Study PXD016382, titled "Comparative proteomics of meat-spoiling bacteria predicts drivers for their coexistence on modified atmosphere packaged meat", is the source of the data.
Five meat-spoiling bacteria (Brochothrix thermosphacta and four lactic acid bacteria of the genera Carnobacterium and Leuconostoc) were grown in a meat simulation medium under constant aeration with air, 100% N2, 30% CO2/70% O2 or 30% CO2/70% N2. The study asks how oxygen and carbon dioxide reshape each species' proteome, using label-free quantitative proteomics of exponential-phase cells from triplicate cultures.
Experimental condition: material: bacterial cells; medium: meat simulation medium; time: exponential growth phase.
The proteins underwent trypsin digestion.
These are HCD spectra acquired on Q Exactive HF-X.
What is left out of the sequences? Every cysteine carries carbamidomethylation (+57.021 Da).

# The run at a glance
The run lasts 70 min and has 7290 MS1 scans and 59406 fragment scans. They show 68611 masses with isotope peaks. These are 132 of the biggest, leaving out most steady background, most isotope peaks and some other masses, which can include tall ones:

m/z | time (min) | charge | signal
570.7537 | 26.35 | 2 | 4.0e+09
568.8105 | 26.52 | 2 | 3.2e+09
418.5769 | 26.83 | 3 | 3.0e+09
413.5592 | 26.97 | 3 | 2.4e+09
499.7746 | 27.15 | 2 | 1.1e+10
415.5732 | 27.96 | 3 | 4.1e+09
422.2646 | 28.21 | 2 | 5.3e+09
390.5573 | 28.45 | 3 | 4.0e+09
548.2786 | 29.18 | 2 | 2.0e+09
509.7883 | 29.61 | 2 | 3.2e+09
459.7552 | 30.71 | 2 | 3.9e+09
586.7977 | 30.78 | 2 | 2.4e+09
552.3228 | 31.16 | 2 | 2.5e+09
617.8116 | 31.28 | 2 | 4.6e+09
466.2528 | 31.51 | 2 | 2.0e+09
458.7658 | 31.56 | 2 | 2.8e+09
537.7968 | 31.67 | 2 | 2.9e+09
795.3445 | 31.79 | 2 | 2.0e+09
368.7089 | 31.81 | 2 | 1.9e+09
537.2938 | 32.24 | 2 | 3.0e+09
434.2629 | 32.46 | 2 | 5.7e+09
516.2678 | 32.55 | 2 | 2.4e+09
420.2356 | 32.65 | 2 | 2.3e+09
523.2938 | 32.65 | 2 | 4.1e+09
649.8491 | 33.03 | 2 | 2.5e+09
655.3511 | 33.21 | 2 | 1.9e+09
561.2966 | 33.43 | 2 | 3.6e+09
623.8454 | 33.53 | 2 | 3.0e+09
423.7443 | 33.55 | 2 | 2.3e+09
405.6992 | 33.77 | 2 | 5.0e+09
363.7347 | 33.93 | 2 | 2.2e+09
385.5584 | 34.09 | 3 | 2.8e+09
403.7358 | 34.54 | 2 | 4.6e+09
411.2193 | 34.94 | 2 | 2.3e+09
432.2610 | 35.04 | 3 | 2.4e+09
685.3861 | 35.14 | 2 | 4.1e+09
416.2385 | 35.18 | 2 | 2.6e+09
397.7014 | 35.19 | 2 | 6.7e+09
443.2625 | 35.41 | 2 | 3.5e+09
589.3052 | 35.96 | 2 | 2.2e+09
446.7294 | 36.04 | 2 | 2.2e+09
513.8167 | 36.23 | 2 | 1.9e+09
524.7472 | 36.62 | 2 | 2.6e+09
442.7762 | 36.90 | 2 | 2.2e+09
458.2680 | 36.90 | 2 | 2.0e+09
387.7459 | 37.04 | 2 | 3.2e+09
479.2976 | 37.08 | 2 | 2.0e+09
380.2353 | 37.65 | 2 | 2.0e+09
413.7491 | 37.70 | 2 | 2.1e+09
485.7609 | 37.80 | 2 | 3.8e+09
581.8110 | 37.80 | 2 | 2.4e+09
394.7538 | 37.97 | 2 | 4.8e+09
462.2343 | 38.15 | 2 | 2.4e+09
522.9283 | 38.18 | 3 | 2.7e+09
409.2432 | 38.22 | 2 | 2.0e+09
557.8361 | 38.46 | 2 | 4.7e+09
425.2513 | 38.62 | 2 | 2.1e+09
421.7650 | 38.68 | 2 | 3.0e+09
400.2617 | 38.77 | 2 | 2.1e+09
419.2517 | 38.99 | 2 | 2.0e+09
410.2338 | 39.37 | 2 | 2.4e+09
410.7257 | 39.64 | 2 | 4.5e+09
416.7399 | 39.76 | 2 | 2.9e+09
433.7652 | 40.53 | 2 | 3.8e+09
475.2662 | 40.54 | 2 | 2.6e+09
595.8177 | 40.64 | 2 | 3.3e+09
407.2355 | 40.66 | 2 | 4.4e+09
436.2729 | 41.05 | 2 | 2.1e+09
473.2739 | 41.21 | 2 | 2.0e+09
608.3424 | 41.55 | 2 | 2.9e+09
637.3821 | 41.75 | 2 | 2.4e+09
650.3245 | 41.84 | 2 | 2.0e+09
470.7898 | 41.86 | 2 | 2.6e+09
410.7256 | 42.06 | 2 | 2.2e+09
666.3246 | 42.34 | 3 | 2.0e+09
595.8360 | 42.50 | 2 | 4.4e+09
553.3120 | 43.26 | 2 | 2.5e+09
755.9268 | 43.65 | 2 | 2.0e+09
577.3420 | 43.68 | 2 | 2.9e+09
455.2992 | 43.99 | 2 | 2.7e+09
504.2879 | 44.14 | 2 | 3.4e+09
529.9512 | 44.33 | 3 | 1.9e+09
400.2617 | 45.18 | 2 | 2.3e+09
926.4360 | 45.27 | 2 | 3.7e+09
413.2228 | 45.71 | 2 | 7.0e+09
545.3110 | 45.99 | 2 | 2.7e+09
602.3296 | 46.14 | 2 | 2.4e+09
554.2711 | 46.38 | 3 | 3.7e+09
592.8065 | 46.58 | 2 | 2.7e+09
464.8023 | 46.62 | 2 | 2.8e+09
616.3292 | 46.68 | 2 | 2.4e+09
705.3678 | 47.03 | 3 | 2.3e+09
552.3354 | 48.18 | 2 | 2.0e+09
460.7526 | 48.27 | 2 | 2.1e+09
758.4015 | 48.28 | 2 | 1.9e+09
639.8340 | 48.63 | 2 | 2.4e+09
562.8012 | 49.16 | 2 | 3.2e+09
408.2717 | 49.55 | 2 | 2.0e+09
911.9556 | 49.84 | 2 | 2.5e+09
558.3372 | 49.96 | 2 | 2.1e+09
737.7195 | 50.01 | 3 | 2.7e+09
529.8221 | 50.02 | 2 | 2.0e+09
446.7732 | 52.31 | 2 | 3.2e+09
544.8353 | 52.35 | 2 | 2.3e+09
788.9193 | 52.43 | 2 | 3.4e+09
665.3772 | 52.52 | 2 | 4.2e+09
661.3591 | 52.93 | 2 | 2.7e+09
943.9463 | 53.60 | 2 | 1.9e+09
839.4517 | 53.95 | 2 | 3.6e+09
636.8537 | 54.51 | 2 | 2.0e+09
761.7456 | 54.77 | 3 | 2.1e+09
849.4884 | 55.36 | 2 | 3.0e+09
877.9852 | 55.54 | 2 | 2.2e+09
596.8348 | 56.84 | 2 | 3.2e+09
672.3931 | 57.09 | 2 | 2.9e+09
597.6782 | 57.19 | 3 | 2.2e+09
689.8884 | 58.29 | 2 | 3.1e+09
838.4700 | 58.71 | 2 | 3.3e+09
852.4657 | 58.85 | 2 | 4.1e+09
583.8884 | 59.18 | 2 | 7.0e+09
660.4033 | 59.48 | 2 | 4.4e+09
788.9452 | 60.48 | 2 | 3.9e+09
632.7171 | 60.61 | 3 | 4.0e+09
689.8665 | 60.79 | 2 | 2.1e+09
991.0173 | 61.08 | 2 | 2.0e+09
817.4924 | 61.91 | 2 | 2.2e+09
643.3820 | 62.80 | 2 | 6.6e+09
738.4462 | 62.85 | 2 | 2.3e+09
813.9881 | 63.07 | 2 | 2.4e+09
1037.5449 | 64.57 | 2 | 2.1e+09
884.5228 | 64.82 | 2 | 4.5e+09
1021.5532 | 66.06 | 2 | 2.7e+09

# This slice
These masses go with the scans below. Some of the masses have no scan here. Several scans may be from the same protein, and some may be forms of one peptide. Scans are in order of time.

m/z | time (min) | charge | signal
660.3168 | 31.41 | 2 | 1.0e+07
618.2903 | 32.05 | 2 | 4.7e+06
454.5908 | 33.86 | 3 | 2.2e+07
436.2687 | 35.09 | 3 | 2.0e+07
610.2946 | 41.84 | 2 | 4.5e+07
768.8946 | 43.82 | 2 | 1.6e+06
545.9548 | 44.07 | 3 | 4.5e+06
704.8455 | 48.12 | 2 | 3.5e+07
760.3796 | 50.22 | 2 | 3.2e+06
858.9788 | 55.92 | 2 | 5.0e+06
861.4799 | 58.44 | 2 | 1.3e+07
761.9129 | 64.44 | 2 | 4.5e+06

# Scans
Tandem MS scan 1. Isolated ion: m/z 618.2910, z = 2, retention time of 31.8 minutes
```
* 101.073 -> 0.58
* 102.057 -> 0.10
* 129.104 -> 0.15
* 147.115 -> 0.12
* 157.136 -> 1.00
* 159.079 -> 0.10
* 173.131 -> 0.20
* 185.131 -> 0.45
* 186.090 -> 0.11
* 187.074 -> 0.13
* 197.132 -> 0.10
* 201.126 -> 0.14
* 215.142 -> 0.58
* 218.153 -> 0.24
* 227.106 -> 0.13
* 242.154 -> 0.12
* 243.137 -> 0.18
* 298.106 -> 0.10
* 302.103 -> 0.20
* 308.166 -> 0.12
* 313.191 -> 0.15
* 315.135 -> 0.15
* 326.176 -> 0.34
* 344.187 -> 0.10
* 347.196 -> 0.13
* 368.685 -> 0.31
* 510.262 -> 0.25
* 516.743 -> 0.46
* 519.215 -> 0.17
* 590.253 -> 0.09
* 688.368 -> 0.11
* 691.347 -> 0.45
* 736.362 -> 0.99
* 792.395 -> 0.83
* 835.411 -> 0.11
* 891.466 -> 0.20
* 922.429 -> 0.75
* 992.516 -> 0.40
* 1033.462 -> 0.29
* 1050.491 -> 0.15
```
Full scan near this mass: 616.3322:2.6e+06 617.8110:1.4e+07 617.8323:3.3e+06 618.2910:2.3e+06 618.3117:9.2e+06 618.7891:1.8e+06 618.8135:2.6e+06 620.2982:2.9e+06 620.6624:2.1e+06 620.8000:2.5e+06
Fragment annotation:
- immonium Q, 101.07
- y1-H2O, 129.10
- y1, 147.12
- a2, 159.08
- b2, 187.07
- b3, 302.10
- y9-NH3^2, 516.74
- y6, 688.37
- y7, 835.41
Peptide: DADVM[Oxidation]AQLNDK [90%]
Source protein: Endolytic murein transglycosylase (mltG, A0A1D2LB22)
Likely also present: ALQGEPEYEAK/2 at m/z 617.81, with b2 185.13, y2 218.15, b3 313.19, y3 347.20, y4 510.26, y6 736.36, y8 922.43, y9 1050.49

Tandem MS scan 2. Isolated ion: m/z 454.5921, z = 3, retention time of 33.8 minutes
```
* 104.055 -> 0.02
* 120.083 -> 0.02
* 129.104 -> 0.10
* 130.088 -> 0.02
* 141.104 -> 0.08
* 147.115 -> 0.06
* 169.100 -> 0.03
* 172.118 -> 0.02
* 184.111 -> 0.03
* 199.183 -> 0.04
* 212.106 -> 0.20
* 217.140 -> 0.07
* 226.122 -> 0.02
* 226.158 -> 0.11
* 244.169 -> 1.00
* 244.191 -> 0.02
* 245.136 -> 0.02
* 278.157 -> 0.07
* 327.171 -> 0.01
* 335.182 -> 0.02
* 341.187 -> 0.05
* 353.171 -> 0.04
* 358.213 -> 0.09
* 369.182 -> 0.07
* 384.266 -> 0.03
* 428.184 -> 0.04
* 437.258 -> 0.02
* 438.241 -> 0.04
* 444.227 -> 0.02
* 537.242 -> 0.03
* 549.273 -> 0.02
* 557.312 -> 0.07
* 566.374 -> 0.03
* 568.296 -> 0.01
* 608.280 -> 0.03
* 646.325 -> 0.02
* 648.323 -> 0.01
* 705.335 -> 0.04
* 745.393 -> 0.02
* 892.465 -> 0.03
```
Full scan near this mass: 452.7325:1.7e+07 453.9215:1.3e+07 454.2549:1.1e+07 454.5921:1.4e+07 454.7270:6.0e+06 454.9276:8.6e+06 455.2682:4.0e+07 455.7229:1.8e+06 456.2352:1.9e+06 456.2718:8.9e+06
Fragment annotation:
- immonium F, 120.08
- y1-H2O, 129.10
- y1-NH3, 130.09
- y1, 147.12
- a2, 199.18
- y10^2, 568.30
- y6, 646.33
- y7, 745.39
- y8, 892.47
Peptide: IIDKFVNGEQAK [90%]
Source protein: Endolytic murein transglycosylase (mltG, A0A1D2LB22)

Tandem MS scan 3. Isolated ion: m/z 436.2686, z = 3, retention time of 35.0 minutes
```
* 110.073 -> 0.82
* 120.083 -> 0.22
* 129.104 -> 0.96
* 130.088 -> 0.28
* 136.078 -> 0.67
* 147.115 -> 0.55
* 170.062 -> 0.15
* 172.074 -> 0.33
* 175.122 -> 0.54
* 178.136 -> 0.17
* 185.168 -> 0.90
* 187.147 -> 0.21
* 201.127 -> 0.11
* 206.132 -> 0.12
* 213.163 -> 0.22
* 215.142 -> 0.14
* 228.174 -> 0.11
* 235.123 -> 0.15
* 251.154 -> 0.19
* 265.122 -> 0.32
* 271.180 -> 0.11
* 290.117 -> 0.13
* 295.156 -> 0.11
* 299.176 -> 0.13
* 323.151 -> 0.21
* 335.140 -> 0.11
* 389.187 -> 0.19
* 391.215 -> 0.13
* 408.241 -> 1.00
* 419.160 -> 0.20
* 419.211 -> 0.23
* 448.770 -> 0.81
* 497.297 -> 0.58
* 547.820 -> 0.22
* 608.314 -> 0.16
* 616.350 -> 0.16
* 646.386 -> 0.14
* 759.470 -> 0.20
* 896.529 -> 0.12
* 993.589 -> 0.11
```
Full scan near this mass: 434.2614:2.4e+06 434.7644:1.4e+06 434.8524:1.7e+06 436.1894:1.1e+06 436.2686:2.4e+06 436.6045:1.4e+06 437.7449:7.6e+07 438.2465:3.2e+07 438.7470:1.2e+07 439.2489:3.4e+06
Fragment annotation:
- immonium H, 110.07
- y1-H2O, 129.10
- y1-NH3, 130.09
- y1, 147.12
- a2, 185.17
- IT-CO internal, 187.15
- b2, 213.16
- IT internal, 215.14
- PH internal, 235.12
- HL internal, 251.15
- y7^2, 448.77
- y8^2, 497.30
- y9^2, 547.82
- y5, 646.39
- y6, 759.47
- y7, 896.53
- y8, 993.59
Peptide: VITPHLEEIKK [99%]
Source protein: Endolytic murein transglycosylase (mltG, A0A1D2LB22)

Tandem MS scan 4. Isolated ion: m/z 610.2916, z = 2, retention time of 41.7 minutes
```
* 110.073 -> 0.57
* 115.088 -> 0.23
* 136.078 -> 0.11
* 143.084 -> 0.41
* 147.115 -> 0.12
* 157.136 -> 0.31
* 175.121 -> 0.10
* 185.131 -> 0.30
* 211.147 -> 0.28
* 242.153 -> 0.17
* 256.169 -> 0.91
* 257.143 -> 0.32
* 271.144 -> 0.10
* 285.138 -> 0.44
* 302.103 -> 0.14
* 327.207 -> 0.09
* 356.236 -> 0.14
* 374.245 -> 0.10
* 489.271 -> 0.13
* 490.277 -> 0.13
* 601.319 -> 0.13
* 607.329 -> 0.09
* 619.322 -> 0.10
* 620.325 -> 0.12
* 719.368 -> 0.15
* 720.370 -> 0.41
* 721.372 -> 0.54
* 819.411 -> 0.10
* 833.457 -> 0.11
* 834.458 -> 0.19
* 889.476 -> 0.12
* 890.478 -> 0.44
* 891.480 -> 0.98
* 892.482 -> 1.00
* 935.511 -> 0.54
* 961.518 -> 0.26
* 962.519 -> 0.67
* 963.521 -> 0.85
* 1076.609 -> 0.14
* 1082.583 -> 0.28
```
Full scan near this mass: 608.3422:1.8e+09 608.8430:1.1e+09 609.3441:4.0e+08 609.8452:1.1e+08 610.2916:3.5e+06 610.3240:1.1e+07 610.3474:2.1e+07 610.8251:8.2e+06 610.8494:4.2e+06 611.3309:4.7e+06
Against scan 1, the neutral mass is about 16.00 Da lighter. The peaks in common include that scan's b3 and y1. Moved by the same mass: that scan's y7 to 819.41.
Fragment annotation:
- y1, 147.12
- b3, 302.10
- y4, 489.27
- y7, 819.41
Peptide: DADVMAQLNDK [90%]
Source protein: Endolytic murein transglycosylase (mltG, A0A1D2LB22)

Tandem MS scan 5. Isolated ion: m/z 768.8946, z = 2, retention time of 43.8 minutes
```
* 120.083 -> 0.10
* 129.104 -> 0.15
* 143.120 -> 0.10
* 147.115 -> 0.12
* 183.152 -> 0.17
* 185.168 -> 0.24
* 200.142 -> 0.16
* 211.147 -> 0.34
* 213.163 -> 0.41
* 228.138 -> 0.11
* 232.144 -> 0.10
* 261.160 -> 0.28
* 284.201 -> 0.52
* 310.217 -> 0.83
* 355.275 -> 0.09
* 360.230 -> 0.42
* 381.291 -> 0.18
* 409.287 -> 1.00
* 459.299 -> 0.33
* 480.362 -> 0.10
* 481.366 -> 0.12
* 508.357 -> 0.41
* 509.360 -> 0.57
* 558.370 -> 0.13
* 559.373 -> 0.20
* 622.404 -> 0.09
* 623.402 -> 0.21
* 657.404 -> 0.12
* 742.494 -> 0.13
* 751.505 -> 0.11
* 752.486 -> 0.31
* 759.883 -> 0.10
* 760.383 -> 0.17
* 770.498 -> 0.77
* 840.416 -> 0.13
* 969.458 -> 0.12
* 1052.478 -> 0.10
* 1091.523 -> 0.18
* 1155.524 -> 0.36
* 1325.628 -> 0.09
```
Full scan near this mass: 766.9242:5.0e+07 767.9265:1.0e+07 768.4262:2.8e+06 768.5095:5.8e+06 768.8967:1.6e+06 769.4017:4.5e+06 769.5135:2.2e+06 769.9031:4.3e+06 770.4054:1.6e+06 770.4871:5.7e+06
Fragment annotation:
- y1, 147.12
- precursor-H2O^2, 759.88
- precursor-NH3^2, 760.38
Peptide: QGETMSSLADELKK [60%]
Source protein: Endolytic murein transglycosylase (mltG, A0A1D2LB22), if the peptide is right

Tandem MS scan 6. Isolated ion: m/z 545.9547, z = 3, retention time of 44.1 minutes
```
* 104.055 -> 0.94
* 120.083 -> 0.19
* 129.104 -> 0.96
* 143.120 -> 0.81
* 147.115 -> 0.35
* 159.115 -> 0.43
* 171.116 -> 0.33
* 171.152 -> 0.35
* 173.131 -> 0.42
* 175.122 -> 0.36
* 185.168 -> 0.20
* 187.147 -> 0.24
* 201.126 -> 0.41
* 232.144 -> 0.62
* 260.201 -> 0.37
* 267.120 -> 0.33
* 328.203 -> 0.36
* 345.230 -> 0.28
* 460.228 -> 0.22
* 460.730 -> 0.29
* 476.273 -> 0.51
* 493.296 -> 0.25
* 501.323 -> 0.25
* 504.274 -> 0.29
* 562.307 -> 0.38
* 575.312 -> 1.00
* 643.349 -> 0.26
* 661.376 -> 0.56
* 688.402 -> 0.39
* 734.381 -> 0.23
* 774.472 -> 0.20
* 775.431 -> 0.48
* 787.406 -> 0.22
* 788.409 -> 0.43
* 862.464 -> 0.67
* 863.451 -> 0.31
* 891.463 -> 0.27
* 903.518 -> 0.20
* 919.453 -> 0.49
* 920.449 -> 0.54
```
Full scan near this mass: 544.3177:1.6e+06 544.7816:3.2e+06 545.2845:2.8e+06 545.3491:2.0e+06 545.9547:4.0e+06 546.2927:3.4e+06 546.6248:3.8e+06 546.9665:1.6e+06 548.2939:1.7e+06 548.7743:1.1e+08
Fragment annotation:
- immonium M, 104.06
- y1-H2O, 129.10
- y1, 147.12
- y2, 260.20
- y4, 504.27
- y5, 575.31
- b6, 643.35
- y6, 688.40
- y7, 775.43
- y8, 862.46
Peptide: VKQGETMSSLADELK [99%]
Source protein: Endolytic murein transglycosylase (mltG, A0A1D2LB22)

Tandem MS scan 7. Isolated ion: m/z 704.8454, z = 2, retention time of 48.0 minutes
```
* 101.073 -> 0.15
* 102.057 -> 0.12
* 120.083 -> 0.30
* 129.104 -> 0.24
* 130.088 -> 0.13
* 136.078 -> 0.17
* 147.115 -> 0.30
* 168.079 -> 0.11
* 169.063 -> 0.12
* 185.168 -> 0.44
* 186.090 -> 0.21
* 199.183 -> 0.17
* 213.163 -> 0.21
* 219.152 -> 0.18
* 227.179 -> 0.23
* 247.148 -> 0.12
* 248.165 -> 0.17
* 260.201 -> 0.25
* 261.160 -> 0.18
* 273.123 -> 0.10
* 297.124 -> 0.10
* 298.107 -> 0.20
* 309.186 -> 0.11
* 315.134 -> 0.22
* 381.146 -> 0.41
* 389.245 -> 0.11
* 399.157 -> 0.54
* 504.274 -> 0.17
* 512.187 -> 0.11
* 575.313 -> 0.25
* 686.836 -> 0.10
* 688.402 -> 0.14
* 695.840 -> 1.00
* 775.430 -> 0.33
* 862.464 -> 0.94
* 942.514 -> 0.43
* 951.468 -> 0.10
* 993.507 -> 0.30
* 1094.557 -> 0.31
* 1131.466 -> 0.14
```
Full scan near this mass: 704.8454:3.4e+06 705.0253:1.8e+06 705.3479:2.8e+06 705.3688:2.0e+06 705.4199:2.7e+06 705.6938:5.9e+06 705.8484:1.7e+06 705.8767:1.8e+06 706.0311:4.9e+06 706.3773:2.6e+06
Against scan 6, this peptide measures about 227.17 Da lighter. The peaks in common include that scan's y1, y2, y4, y5, y6, y7 and y8.
Fragment annotation:
- a1, 101.07
- immonium E, 102.06
- y1-H2O, 129.10
- y1-NH3, 130.09
- y1, 147.12
- b2-H2O, 168.08
- b2-NH3, 169.06
- b2, 186.09
- y2, 260.20
- b3-H2O, 297.12
- b3-NH3, 298.11
- b3, 315.13
- y3, 389.25
- b4-NH3, 399.16
- y4, 504.27
- y5, 575.31
- y6, 688.40
- precursor-H2O^2, 695.84
- y7, 775.43
- y8, 862.46
- y9, 993.51
- y10, 1094.56
Peptide: QGETMSSLADELK [99%]
Source protein: Endolytic murein transglycosylase (mltG, A0A1D2LB22)

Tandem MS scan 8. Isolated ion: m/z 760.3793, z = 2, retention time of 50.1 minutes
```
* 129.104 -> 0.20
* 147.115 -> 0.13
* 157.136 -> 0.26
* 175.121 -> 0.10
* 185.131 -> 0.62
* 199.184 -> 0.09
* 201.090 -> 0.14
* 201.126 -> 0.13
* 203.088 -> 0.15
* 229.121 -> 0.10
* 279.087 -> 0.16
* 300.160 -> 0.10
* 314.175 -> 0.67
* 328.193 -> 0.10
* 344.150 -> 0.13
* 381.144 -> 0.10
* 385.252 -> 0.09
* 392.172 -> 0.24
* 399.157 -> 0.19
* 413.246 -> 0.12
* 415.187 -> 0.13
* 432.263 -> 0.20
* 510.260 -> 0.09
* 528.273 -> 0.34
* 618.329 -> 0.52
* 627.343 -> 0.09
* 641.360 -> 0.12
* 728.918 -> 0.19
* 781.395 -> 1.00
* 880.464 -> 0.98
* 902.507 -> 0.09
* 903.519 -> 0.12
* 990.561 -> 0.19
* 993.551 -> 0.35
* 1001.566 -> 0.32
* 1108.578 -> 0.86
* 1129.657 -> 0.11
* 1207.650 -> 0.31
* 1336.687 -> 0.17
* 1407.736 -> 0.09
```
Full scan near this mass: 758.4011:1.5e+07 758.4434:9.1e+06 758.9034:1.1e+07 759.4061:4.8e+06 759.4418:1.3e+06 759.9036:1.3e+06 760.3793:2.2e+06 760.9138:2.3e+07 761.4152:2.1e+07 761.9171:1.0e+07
Fragment annotation:
- y1, 147.12
- b4-H2O, 381.14
- b4, 399.16
- y8, 903.52
- y9, 990.56
Peptide: [Gln->pyro-Glu]-QGETMSSLADELKK [90%]
Source protein: Endolytic murein transglycosylase (mltG, A0A1D2LB22)

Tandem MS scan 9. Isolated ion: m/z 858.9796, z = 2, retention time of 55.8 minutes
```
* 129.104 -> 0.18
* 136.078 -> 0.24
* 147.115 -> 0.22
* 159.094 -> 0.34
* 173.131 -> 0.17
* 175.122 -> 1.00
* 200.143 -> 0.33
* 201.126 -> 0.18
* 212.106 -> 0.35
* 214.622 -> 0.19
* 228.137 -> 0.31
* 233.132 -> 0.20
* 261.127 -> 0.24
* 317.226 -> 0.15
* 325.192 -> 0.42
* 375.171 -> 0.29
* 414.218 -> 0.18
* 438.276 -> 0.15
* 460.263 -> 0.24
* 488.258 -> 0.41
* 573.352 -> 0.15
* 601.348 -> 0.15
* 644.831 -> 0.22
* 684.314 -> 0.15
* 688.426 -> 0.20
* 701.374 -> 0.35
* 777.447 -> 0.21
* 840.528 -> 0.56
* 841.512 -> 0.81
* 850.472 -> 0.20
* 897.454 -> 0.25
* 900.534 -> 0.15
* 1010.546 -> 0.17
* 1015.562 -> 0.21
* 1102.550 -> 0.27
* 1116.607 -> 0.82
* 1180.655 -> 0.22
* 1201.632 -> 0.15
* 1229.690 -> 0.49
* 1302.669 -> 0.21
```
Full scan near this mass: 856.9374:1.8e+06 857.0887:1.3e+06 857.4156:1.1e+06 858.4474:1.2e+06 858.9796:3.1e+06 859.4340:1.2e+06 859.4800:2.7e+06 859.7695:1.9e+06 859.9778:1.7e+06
Fragment annotation:
- y1-H2O, 129.10
- immonium Y, 136.08
- y1, 147.12
- a2, 233.13
- b2, 261.13
- y3, 317.23
- PNL internal, 325.19
- b3, 375.17
- PNLI internal, 438.28
- a4, 460.26
- b4, 488.26
- a5, 573.35
- b5, 601.35
- y14^2, 777.45
- y8, 900.53
- y9, 1015.56
- y10, 1116.61
- y11, 1229.69
Peptide: YPNLITDNVLQEGIK [90%]
Source protein: Endolytic murein transglycosylase (mltG, A0A1D2LB22)

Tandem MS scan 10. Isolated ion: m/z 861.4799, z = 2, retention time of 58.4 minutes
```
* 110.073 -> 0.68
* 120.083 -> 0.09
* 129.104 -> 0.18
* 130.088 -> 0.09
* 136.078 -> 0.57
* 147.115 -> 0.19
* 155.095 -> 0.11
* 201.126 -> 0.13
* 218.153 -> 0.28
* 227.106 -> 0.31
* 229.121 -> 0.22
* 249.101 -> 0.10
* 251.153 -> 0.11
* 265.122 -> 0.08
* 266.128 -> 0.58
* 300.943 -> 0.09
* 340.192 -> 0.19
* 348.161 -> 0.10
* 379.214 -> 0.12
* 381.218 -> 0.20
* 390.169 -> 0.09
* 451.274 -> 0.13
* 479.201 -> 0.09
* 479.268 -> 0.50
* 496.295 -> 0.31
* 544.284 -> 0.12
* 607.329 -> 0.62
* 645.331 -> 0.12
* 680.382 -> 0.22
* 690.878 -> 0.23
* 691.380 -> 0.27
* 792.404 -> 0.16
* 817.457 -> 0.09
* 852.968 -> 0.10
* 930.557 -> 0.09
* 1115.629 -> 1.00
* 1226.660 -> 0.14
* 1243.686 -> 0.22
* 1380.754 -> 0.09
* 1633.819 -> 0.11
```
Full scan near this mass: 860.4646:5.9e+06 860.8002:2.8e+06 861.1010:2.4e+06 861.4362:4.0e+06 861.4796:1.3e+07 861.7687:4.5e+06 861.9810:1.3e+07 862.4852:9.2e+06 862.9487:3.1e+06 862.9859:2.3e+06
Fragment annotation:
- immonium H, 110.07
- immonium F, 120.08
- y1-H2O, 129.10
- y1-NH3, 130.09
- immonium Y, 136.08
- y1, 147.12
- a2, 201.13
- y2, 218.15
- b2, 229.12
- IH internal, 251.15
- TY internal, 265.12
- HQ internal, 266.13
- IHQ internal, 379.21
- y3, 381.22
- a4, 451.27
- b4, 479.27
- y4, 544.28
- b5, 607.33
- y5, 645.33
- y11^2, 690.88
- y11^2 isotope, 691.38
- y6, 792.40
- precursor-NH3^2, 852.97
- b8, 930.56
- y9, 1115.63
- y10-NH3, 1226.66
- y10, 1243.69
- y11, 1380.75
Peptide: DLIHQPLIFTYYAK [99%]
Source protein: Endolytic murein transglycosylase (mltG, A0A1D2LB22)

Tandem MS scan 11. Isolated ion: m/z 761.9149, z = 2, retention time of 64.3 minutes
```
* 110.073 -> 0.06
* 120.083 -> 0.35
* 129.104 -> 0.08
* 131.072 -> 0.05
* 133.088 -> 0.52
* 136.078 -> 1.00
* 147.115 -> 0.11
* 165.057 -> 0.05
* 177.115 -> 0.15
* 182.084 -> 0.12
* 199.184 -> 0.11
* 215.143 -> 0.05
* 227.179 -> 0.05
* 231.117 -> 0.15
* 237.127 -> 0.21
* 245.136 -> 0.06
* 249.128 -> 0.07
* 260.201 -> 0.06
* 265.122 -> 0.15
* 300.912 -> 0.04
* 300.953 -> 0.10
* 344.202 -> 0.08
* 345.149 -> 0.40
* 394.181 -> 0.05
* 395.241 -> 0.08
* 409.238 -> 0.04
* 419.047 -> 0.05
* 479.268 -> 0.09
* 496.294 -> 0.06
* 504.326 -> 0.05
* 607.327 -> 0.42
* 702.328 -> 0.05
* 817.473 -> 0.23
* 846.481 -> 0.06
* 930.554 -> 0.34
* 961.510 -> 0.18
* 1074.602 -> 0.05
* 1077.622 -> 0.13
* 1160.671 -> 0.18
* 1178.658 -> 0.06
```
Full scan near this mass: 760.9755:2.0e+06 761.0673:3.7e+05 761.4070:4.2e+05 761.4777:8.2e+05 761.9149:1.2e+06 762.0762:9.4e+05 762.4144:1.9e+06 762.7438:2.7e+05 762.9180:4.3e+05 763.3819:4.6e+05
Compared with scan 10, the neutral mass is about 199.13 Da lighter. Recurring here: scan 10's b4, b5 and b8. Shifted by that mass: scan 10's y3 to 182.08 (y1 here), y4 to 345.15 (y2 here).
Fragment annotation:
- immonium H, 110.07
- immonium F, 120.08
- immonium Y, 136.08
- y1, 182.08
- LI-CO internal, 199.18
- LI internal, 227.18
- FT-H2O internal, 231.12
- TY-CO internal, 237.13
- FT internal, 249.13
- TY internal, 265.12
- y2, 345.15
- b7^2, 409.24
- b4, 479.27
- b5, 607.33
- b7, 817.47
- b8, 930.55
- b9, 1077.62
- b10-H2O, 1160.67
Peptide: DLIHQPLIFTYY [99%]
Source protein: Endolytic murein transglycosylase (mltG, A0A1D2LB22)

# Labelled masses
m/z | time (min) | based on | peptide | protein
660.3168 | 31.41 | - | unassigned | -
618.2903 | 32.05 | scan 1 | DADVM[Oxidation]AQLNDK | mltG
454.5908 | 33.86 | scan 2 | IIDKFVNGEQAK | mltG
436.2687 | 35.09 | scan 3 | VITPHLEEIKK | mltG
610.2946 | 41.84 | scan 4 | DADVMAQLNDK | mltG
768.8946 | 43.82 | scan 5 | QGETMSSLADELKK (uncertain) | mltG, if the peptide is right
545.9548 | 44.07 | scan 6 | VKQGETMSSLADELK | mltG
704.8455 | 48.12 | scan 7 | QGETMSSLADELK | mltG
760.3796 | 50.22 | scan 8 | [Gln->pyro-Glu]-QGETMSSLADELKK | mltG
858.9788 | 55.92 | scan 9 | YPNLITDNVLQEGIK | mltG
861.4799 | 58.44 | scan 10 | DLIHQPLIFTYYAK | mltG
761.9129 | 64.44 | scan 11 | DLIHQPLIFTYY | mltG

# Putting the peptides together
- Scans 1, 2, 3, 4, 6, 7, 8, 9, 10 and 11: 9 peptides of Endolytic murein transglycosylase (mltG, A0A1D2LB22). These scans cover residues 52-67, 69-82, 105-116, 143-153, 163-177 and 213-223 of its 356 residues. Scan 5 may belong here too.